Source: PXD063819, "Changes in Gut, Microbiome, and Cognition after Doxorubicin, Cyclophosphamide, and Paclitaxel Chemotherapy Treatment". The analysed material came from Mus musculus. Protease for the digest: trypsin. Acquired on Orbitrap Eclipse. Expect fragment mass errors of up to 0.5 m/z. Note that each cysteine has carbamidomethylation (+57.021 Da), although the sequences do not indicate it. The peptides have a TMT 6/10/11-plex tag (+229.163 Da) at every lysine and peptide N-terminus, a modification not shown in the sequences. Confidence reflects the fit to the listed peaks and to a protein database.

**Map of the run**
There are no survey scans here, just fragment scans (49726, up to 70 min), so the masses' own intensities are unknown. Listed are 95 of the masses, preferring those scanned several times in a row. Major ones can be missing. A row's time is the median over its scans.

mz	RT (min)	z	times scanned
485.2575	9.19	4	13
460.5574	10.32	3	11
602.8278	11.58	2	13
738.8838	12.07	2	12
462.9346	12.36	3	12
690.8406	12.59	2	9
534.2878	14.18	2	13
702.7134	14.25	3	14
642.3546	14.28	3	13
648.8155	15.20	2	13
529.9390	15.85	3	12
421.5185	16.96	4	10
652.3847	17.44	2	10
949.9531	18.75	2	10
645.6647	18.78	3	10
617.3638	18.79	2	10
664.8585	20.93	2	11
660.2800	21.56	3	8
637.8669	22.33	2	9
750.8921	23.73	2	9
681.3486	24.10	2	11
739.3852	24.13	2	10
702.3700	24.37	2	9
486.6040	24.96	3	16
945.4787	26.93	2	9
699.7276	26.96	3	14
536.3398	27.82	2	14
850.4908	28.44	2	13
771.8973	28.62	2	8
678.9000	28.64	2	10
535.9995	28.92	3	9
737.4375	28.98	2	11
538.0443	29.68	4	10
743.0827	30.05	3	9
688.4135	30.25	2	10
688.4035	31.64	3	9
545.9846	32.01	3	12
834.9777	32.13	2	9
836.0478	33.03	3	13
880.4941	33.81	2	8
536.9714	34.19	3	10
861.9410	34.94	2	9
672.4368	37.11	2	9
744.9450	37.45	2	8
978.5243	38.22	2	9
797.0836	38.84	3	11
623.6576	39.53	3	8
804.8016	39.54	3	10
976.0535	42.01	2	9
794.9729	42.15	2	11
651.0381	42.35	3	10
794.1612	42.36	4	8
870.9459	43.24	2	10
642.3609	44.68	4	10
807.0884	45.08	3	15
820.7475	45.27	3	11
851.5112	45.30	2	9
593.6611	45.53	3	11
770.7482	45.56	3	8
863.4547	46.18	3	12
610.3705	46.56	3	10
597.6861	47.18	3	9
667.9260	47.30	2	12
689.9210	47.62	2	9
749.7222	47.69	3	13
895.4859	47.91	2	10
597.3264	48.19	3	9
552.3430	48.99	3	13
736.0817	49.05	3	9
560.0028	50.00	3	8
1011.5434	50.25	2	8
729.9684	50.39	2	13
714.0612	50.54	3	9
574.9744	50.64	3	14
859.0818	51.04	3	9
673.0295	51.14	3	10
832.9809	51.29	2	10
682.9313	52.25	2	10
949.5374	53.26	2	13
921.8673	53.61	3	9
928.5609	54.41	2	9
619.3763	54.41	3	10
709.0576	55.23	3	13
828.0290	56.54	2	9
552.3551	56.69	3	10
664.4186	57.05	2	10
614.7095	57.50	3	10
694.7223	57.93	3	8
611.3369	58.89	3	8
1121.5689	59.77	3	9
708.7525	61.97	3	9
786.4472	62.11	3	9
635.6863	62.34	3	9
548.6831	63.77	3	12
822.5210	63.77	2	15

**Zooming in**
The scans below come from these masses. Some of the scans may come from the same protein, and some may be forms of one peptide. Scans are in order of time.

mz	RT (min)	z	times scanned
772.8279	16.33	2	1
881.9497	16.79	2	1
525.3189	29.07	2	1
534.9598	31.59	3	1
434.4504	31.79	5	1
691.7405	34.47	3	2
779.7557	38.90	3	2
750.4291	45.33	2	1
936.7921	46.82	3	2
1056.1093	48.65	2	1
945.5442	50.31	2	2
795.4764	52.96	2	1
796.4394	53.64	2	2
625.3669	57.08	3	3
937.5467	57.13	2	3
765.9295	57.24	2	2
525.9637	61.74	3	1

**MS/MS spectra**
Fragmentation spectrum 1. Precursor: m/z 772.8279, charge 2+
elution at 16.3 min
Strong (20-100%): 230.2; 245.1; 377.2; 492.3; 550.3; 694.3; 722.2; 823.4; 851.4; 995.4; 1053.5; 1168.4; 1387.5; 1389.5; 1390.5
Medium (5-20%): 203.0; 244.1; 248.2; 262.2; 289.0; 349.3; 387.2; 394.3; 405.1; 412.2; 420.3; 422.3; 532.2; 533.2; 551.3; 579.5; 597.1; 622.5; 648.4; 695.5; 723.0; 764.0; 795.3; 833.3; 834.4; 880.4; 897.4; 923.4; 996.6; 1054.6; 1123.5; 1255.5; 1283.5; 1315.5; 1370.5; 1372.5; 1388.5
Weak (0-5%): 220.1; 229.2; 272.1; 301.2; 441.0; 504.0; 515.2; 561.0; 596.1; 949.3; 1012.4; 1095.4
Candidates, best first:
1. FDSDEGDQCSR [confident, 99%]
Annotation:
244.1: y2-H2O
245.1: y2-NH3
262.2: y2
349.3: a1
377.2: b1
405.1: y3-NH3
422.3: y3
492.3: b2
532.2: y4-H2O
533.2: y4-NH3
550.3: y4
579.5: b3
694.3: b4
695.5: b4 isotope
722.2: y6
764.0: prec-H2O++
823.4: b5
833.3: y7-H2O
851.4: y7
880.4: b6
949.3: y8-NH3
995.4: b7
996.6: b7 isotope
1053.5: y9
1054.6: y9 isotope
1095.4: a8
1123.5: b8
1168.4: y10
1255.5: a9
1283.5: b9
1370.5: b10

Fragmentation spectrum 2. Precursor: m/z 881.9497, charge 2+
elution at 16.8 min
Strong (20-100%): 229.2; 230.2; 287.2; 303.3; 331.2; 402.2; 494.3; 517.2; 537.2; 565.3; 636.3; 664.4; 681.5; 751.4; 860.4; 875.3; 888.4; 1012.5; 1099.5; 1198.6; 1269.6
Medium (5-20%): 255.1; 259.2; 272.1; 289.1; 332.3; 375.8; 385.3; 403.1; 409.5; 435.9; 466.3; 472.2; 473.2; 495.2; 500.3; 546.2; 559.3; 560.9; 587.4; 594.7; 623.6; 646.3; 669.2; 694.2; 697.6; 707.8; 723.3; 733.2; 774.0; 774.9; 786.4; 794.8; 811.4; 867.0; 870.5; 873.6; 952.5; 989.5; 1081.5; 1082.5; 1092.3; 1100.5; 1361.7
Candidates, best first:
1. TYAVSHTQEDLNR [confident, 99%]
Annotation:
272.1: y2-NH3
289.1: y2
303.3: a1
331.2: b1
385.3: y3-NH3
402.2: y3
403.1: y3 isotope
466.3: a2
494.3: b2
495.2: b2 isotope
517.2: y4
537.2: a3
559.3: b8++
565.3: b3
636.3: a4
646.3: y5
664.4: b4
681.5: b10++
723.3: a5
751.4: b5
870.5: b6-H2O
875.3: y7
888.4: b6
989.5: b7
1012.5: y8
1081.5: y9-H2O
1082.5: y9-NH3
1099.5: y9
1198.6: y10
1269.6: y11
1361.7: b10

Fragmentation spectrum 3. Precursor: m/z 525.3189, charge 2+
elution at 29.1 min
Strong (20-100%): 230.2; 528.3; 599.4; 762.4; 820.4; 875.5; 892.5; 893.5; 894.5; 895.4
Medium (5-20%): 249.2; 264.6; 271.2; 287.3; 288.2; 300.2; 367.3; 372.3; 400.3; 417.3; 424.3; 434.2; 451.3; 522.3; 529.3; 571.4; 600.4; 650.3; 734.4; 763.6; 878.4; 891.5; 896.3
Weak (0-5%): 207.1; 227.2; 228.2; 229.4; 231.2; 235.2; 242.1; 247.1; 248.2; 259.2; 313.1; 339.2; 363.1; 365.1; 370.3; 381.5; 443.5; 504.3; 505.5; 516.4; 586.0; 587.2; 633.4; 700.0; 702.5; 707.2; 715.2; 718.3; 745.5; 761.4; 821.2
Candidates, best first:
1. GLQAYIR [confident, 99%]
Annotation:
259.2: a1
271.2: y2-NH3
287.3: b1
288.2: y2
372.3: a2
400.3: b2
434.2: y3-NH3
451.3: y3
504.3: y4-H2O
516.4: prec-H2O++
522.3: y4
528.3: b3
529.3: b3 isotope
571.4: a4
599.4: b4
600.4: b4 isotope
633.4: y5-NH3
650.3: y5
734.4: a5
762.4: b5
875.5: b6

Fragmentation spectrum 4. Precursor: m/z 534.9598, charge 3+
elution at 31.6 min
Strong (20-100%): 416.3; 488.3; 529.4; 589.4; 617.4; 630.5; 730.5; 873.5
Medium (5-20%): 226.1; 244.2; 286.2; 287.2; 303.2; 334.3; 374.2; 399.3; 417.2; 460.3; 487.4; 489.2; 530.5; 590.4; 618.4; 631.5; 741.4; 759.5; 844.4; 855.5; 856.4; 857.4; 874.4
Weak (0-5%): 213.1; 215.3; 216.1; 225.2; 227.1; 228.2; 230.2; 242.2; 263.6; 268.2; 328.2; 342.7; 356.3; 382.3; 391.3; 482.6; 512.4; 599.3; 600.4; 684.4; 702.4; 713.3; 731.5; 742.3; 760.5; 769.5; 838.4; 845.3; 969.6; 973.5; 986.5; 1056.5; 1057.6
Candidates, best first:
1. GSNELNETLLQR [confident, 99%]
Annotation:
286.2: y2-NH3
303.2: y2
356.3: b2-H2O
374.2: b2
399.3: y3-NH3
416.3: y3
417.2: y3 isotope
460.3: a3
487.4: b7++
488.3: b3
489.2: b3 isotope
512.4: y4-NH3
529.4: y4
530.5: y4 isotope
589.4: a4
599.3: b4-H2O
600.4: b4-NH3
617.4: b4
618.4: b4 isotope
630.5: y5
631.5: y5 isotope
730.5: b5
731.5: b5 isotope
759.5: y6
760.5: y6 isotope
855.5: y7-H2O
856.4: y7-NH3
857.4: y7-NH3 isotope
873.5: y7
874.4: y7 isotope
973.5: b7
986.5: y8
1056.5: b8-H2O

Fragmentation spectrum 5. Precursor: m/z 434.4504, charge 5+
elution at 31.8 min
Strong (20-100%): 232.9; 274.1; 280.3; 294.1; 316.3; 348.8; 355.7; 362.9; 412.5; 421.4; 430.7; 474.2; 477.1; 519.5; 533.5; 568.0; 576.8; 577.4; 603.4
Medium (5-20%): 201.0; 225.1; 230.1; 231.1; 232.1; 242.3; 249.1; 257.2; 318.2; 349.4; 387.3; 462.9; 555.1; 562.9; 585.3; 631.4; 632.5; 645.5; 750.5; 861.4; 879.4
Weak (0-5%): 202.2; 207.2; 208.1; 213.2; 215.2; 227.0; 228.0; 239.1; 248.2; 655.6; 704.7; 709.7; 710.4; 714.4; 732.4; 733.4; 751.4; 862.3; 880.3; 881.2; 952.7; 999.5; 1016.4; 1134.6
Candidates, best first:
1. KHVELSHEFESLVR [confident, 99%]
Annotation:
257.2: y2-NH3
274.1: y2
294.1: b1++
362.9: b2++
387.3: y3
412.5: b3++
474.2: y4
477.1: b4++
533.5: b5++
576.8: b6++
585.3: y5-H2O
603.4: y5
645.5: b7++
732.4: y6-H2O
733.4: y6-NH3
750.5: y6
751.4: y6 isotope
879.4: y7
880.3: y7 isotope
952.7: b4
999.5: y8-NH3
1016.4: y8
1134.6: b6-H2O

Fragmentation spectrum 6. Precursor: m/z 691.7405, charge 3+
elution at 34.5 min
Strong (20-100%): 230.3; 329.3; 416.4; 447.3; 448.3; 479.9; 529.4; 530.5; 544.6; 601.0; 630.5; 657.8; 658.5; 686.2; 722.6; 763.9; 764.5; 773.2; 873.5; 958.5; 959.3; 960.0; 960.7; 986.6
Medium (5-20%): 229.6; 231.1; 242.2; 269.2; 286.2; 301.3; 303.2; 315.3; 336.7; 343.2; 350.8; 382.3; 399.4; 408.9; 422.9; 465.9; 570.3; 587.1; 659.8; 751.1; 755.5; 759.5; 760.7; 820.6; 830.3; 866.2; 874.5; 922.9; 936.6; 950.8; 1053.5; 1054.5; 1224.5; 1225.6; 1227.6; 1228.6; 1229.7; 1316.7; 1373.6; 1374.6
Against scan 4, the neutral mass is about 470.34 Da heavier. Recurring here: that scan's y2, y3, y4, y5, y6, y7 and y8. Moved by the same mass, divided by the ion's charge: that scan's b3 to 958.5 (b5 here), b7++ to 722.6 (b9++ here).
Candidates, best first:
1. LKGSNELNETLLQR [confident, 99%]
Annotation:
286.2: y2-NH3
303.2: y2
315.3: a1
343.2: b1
350.8: b2++
416.4: y3
422.9: b4++
479.9: b5++
529.4: y4
544.6: b6++
601.0: b7++
630.5: y5
657.8: b8++
686.2: prec-H2O+++
722.6: b9++
759.5: y6
773.2: b10++
820.6: b11-H2O++
866.2: y13++
873.5: y7
874.5: y7 isotope
958.5: b5
986.6: y8
1316.7: y11
1373.6: y12
1374.6: y12 isotope

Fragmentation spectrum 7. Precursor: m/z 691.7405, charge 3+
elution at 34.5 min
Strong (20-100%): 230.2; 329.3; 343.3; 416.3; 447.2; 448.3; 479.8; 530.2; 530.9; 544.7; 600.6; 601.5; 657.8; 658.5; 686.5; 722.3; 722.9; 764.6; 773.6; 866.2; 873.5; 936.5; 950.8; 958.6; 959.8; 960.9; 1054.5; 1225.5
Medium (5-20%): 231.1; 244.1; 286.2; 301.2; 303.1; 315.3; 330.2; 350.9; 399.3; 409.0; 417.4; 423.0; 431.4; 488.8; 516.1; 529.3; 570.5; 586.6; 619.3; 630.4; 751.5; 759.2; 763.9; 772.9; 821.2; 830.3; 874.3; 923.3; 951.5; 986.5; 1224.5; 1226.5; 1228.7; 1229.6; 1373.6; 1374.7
The same precursor as scan 6 and at about the same time. The peaks in common include that scan's y2, y3, y4, y5, y7, y8, y12 and y13++.
Candidates, best first:
1. LKGSNELNETLLQR [confident, 99%]
Annotation:
286.2: y2-NH3
303.1: y2
315.3: a1
343.3: b1
350.9: b2++
399.3: y3-NH3
416.3: y3
423.0: b4++
479.8: b5++
529.3: y4
544.7: b6++
630.4: y5
657.8: b8++
722.3: b9++
763.9: b10-H2O++
772.9: b10++
866.2: y13++
873.5: y7
874.3: y7 isotope
958.6: b5
986.5: y8
1229.6: y10
1373.6: y12

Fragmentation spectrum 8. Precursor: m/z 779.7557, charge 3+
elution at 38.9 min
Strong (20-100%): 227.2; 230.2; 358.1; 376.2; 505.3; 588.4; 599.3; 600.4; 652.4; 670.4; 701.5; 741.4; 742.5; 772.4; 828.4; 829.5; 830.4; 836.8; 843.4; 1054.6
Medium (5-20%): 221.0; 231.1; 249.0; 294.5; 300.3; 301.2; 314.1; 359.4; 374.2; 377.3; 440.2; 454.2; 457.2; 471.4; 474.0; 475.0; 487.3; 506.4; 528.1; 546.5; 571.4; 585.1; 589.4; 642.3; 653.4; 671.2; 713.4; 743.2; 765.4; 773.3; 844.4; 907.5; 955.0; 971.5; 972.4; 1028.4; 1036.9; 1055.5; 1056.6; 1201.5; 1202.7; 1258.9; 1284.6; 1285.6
Candidates, best first:
1. QLQAASPEFTQAAIM[+15.9949]EK [confident, 99%]
Annotation:
300.3: b3++
358.1: b1
376.2: y1
377.3: y1 isotope
471.4: b2
487.3: y2-H2O
505.3: y2
506.4: y2 isotope
528.1: b8++
571.4: a3
599.3: b3
642.3: y9++
652.4: y3
670.4: b4
713.4: a5
741.4: b5
742.5: b5 isotope
765.4: y4
828.4: b6
829.5: b6 isotope
843.4: b14++
907.5: y6
1054.6: b8
1055.5: b8 isotope
1201.5: b9
1284.6: b10-H2O
1285.6: b10-NH3

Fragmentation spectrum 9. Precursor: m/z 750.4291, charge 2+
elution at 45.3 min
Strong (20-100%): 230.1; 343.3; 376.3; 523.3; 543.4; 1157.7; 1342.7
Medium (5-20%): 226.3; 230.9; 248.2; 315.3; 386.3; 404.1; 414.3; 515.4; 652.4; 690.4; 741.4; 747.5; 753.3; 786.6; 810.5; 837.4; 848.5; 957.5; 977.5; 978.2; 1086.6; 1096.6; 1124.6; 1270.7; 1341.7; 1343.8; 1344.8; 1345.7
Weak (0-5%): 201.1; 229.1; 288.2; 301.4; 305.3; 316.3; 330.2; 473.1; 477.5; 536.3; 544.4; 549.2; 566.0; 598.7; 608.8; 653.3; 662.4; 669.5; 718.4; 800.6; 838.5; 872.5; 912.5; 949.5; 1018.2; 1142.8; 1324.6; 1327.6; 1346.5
Candidates, best first:
1. LAEFGTEFK [confident, 99%]
Annotation:
315.3: a1
343.3: b1
376.3: y1
386.3: a2
414.3: b2
515.4: a3
523.3: y2
543.4: b3
544.4: b3 isotope
652.4: y3
653.3: y3 isotope
662.4: a4
690.4: b4
741.4: prec-H2O++
747.5: b5
753.3: y4
810.5: y5
848.5: b6
949.5: a7
957.5: y6
977.5: b7
1086.6: y7
1096.6: a8
1124.6: b8
1157.7: y8

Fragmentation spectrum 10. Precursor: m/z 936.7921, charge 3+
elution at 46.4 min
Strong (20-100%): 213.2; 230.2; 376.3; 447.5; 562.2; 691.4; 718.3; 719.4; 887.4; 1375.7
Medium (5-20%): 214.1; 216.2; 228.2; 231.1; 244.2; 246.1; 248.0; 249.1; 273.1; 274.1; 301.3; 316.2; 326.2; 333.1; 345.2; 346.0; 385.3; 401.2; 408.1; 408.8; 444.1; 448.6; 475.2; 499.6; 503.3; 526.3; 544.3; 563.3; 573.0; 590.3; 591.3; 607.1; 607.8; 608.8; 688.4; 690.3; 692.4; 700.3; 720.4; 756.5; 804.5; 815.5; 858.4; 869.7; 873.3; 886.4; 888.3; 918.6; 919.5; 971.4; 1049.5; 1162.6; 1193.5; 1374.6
Candidates, best first:
1. DGTSQPAM[+15.9949]CLQPDIMNLEDAK [confident, 99%]
Annotation:
345.2: b1
376.3: y1
447.5: y2
448.6: y2 isotope
503.3: b3
544.3: y3-H2O
562.2: y3
563.3: y3 isotope
590.3: b4
688.4: y10++
690.3: a5
691.4: y4
692.4: y4 isotope
700.3: b5-H2O
718.3: b5
719.4: b5 isotope
804.5: y5
858.4: a7
886.4: b7
918.6: y6
919.5: y6 isotope
1049.5: y7
1162.6: y8
1193.5: b9
1374.6: y10

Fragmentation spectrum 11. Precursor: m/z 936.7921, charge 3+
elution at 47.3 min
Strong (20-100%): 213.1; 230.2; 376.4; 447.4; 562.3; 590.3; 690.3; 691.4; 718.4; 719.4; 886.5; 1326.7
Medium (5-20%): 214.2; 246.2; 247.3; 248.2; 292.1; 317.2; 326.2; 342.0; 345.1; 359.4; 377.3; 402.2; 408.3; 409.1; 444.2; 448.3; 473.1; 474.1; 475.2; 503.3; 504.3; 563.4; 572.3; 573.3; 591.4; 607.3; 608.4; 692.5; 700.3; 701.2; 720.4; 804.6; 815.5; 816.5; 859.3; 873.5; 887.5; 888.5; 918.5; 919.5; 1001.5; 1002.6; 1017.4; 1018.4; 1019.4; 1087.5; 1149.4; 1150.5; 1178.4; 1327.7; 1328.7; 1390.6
The same precursor as scan 10. A modification may sit on another residue here, which would move the fragments between the two sites. Shared peaks include that scan's b5, b7, y1, y2, y3, y4, y5 and y6.
Candidates, best first:
1. DGTSQPAMCLQPDIM[+15.9949]NLEDAK [probable, 95%]
Annotation:
317.2: a1
345.1: b1
359.4: y1-NH3
376.4: y1
377.3: y1 isotope
402.2: b2
408.3: b6++
447.4: y2
448.3: y2 isotope
503.3: b3
562.3: y3
572.3: b4-H2O
573.3: b4-H2O isotope
590.3: b4
691.4: y4
692.5: y4 isotope
700.3: b5-H2O
718.4: b5
804.6: y5
815.5: b6
886.5: b7
887.5: b7 isotope
918.5: y6
1017.4: b8
1390.6: y10

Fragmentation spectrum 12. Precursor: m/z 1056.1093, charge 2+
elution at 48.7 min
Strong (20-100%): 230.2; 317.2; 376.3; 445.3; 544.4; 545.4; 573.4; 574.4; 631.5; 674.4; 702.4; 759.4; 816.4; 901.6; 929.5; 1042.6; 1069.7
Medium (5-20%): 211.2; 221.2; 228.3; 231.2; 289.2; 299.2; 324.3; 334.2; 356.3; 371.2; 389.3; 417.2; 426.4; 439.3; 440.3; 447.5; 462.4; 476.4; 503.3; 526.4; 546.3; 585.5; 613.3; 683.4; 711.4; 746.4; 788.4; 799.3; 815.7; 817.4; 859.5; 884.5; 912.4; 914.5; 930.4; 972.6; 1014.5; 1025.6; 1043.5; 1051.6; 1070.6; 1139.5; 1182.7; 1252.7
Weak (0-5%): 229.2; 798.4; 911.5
Candidates, best first:
1. SQQEGGILPLLDSPAK [confident, 99%]
Annotation:
289.2: a1
317.2: b1
376.3: y1
417.2: a2
445.3: b2
447.5: y2
544.4: y3
573.4: b3
631.5: y4
674.4: a4
702.4: b4
746.4: y5
759.4: b5
788.4: a6
798.4: b6-H2O
799.3: b6-NH3
816.4: b6
817.4: b6 isotope
859.5: y6
911.5: b7-H2O
912.4: b7-NH3
929.5: b7
930.4: b7 isotope
972.6: y7
1025.6: b8-NH3
1042.6: b8
1043.5: b8 isotope
1051.6: y8-H2O
1069.7: y8
1070.6: y8 isotope
1182.7: y9
1252.7: b10

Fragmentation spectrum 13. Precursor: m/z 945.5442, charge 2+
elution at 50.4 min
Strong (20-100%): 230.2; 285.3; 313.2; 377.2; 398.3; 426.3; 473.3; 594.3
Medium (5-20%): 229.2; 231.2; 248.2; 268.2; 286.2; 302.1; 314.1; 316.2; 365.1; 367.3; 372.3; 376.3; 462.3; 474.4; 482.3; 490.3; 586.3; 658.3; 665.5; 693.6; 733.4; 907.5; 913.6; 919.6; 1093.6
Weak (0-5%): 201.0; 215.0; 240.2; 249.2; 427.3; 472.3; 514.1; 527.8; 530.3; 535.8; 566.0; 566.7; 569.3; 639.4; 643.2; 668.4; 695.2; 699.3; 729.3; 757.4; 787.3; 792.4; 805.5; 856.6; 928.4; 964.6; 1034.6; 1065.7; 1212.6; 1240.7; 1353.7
Candidates, best first:
1. M[+15.9949]IPAVVDGEFLPK [confident, 99%]
Annotation:
376.3: y1
377.2: b1
462.3: a2
472.3: b2-H2O
473.3: y2
474.4: y2 isotope
490.3: b2
586.3: y3
658.3: b4
729.3: a5
733.4: y4
757.4: b5
856.6: b6
919.6: y6
1034.6: y7

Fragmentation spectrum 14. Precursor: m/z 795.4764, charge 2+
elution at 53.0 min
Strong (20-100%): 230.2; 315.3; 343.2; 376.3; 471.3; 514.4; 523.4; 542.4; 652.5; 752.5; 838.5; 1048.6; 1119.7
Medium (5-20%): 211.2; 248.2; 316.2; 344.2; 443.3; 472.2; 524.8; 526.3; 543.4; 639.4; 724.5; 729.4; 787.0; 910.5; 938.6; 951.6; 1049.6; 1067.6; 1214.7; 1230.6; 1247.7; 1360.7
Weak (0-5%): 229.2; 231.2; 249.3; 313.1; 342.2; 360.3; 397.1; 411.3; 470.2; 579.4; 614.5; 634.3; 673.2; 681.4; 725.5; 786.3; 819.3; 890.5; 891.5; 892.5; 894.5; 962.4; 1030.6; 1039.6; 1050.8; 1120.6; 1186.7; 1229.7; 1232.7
Candidates, best first:
1. LQAPIWEFK [confident, 99%]
Annotation:
315.3: a1
343.2: b1
376.3: y1
443.3: a2
471.3: b2
472.2: b2 isotope
514.4: a3
523.4: y2
524.8: y6++
542.4: b3
543.4: b3 isotope
634.3: y3-H2O
639.4: b4
652.5: y3
724.5: a5
752.5: b5
838.5: y4
938.6: b6
951.6: y5
1030.6: y6-H2O
1039.6: a7
1048.6: y6
1067.6: b7
1119.7: y7
1120.6: y7 isotope
1186.7: a8
1214.7: b8
1229.7: y8-H2O
1230.6: y8-NH3
1247.7: y8

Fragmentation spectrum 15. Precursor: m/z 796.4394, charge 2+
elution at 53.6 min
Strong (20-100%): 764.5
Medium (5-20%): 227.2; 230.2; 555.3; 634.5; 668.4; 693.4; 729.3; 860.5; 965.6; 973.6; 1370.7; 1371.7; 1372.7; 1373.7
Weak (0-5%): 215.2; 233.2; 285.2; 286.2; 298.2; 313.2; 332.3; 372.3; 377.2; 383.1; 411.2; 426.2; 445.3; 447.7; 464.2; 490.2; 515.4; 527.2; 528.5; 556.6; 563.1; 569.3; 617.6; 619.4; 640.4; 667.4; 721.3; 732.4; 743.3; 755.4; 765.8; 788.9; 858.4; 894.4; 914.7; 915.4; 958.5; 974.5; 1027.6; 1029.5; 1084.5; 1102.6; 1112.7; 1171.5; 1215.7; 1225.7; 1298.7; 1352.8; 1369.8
Candidates, best first:
1. M[+15.9949]LELPEAFLAGR [probable, 90%]
Annotation:
285.2: y3-H2O
286.2: y3-NH3
377.2: b1
619.4: b3
634.5: y6
732.4: b4
860.5: y8
973.6: y9
974.5: y9 isotope
1029.5: b7
1102.6: y10
1215.7: y11

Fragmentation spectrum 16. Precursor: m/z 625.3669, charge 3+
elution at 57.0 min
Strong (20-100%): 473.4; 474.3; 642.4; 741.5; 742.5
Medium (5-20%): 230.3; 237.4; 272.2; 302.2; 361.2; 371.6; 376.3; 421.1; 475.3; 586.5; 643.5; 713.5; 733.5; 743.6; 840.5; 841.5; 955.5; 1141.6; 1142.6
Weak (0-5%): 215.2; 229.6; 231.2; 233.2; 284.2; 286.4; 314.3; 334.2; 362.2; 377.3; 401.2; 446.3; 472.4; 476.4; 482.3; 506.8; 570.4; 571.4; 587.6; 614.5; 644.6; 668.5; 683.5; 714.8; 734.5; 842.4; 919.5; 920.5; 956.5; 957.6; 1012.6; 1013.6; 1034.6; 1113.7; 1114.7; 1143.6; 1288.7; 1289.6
Relative to scan 13, the neutral mass is about 15.99 Da lighter. The peaks in common include scan 13's y1, y2, y3, y4, y6 and y7. Shifted by that mass: that scan's b1 to 361.2, b4 to 642.4, b5 to 741.5, b6 to 840.5.
Candidates, best first:
1. MIPAVVDGEFLPK [confident, 99%]
Annotation:
237.4: y2++
361.2: b1
362.2: b1 isotope
371.6: b5++
376.3: y1
377.3: y1 isotope
446.3: a2
473.4: y2
586.5: y3
587.6: y3 isotope
614.5: a4
642.4: b4
643.5: b4 isotope
713.5: a5
733.5: y4
734.5: y4 isotope
741.5: b5
742.5: b5 isotope
840.5: b6
841.5: b6 isotope
919.5: y6
955.5: b7
1012.6: b8
1013.6: b8 isotope
1034.6: y7
1141.6: b9
1142.6: b9 isotope
1288.7: b10

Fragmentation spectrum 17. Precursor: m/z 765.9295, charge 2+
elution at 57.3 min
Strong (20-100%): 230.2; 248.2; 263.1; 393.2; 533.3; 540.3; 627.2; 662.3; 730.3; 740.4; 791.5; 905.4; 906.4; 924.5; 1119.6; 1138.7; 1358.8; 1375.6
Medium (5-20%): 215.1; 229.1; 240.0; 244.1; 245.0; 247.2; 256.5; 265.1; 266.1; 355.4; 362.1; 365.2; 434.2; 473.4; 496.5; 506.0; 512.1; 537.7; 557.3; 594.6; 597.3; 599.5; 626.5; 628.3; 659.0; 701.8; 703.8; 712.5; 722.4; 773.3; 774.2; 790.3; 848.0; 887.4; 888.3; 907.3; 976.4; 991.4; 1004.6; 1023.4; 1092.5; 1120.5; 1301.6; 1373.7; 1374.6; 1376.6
Candidates, best first:
1. YFSLPSVVFSR [confident, 99%]
Annotation:
244.1: y2-H2O
245.0: y2-NH3
365.2: a1
393.2: b1
496.5: y9++
540.3: b2
599.5: a3
627.2: b3
628.3: b3 isotope
722.4: b4-H2O
740.4: b4
791.5: y7
924.5: b6
991.4: y9
1023.4: b7
1138.7: y10

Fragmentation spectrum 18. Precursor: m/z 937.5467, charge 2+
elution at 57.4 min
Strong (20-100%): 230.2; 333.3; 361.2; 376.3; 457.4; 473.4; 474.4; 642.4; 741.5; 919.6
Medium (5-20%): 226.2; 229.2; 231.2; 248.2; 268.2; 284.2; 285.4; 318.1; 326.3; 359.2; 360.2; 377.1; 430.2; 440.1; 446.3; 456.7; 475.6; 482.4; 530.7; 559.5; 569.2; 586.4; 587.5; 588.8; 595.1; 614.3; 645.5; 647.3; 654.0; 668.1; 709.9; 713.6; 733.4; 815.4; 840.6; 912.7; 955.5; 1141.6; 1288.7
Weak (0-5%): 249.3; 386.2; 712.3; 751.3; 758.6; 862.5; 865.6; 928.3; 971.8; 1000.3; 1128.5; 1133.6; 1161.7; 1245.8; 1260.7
The same neutral mass as scan 16, in a different charge state and at about the same time. Recurring here: scan 16's b7, b9, b10, y1, y2, y3, y4 and y6.
Candidates, best first:
1. MIPAVVDGEFLPK [confident, 99%]
Annotation:
333.3: a1
359.2: y1-NH3
361.2: b1
376.3: y1
446.3: a2
473.4: y2
586.4: y3
614.3: a4
642.4: b4
713.6: a5
733.4: y4
741.5: b5
840.6: b6
862.5: y5
919.6: y6
955.5: b7
1141.6: b9
1288.7: b10

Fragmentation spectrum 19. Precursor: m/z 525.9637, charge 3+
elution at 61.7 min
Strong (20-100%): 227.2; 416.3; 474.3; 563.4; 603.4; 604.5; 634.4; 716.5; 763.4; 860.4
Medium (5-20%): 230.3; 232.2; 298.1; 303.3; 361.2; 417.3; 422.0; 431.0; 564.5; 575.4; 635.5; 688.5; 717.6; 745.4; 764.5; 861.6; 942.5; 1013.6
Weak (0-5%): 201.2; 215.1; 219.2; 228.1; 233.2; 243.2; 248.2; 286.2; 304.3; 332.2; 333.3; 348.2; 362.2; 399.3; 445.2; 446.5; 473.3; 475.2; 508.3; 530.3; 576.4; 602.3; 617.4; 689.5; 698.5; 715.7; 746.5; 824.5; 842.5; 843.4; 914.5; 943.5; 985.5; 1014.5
Compared with scan 15, this peptide measures about 15.99 Da lighter. Shared peaks include that scan's y6 and y8. Moved by the same mass: scan 15's b1 to 361.2, b3 to 603.4, b4 to 716.5, b7 to 1013.6.
Candidates, best first:
1. MLELPEAFLAGR [confident, 99%]
Annotation:
215.1: y2-NH3
232.2: y2
286.2: y3-NH3
303.3: y3
333.3: a1
361.2: b1
362.2: b1 isotope
399.3: y4-NH3
416.3: y4
417.3: y4 isotope
431.0: y8++
474.3: b2
475.2: b2 isotope
563.4: y5
564.5: y5 isotope
575.4: a3
603.4: b3
604.5: b3 isotope
634.4: y6
635.5: y6 isotope
688.5: a4
716.5: b4
717.6: b4 isotope
745.4: y7-H2O
746.5: y7-H2O isotope
763.4: y7
764.5: y7 isotope
860.4: y8
861.6: y8 isotope
942.5: b6
943.5: b6 isotope
1013.6: b7
1014.5: b7 isotope

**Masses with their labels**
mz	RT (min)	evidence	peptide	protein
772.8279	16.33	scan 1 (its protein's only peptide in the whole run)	FDSDEGDQCSR	Pde5a (rests on one peptide)
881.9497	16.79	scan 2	TYAVSHTQEDLNR	Ugt1a7
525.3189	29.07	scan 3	GLQAYIR	Ddc
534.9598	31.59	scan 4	GSNELNETLLQR	Ddc
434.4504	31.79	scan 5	KHVELSHEFESLVR	Ddc
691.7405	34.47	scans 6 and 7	LKGSNELNETLLQR	Ddc
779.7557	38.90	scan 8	QLQAASPEFTQAAIM[+15.9949]EK	Ddc
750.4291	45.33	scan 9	LAEFGTEFK	Cln5
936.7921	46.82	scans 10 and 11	DGTSQPAM[+15.9949]CLQPDIMNLEDAK	Ces2a
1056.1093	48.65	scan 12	SQQEGGILPLLDSPAK	Ugt1a7
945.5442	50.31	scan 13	M[+15.9949]IPAVVDGEFLPK	Ces2a
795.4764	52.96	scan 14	LQAPIWEFK	Cln5
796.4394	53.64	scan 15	M[+15.9949]LELPEAFLAGR	Ddc
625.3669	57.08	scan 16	MIPAVVDGEFLPK	Ces2a
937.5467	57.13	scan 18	MIPAVVDGEFLPK	Ces2a
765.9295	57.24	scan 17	YFSLPSVVFSR	Ugt1a7
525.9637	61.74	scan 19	MLELPEAFLAGR	Ddc

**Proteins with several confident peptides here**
- Scans 2, 12 and 17: 3 peptides of UDP-glucuronosyltransferase 1A7 (Ugt1a7, Q6ZQM8). These scans cover residues 76-88, 100-115 and 161-171 of its 531 residues.
- Scans 3, 4, 5, 6, 7, 8, 15 and 19: 6 peptides of Aromatic-L-amino-acid decarboxylase (Ddc, O88533). These scans cover residues 125-136, 166-182, 373-393 and 413-426 of its 480 residues.
- Scans 9 and 14: 2 peptides of Bis(monoacylglycero)phosphate synthase CLN5 (Cln5, Q3UMW8). These scans cover residues 80-88 and 225-233 of its 341 residues.
- Scans 10, 11, 13, 16 and 18: 2 peptides of Pyrethroid hydrolase Ces2a (Ces2a, Q8QZR3). These scans cover residues 87-107 and 308-320 of its 558 residues.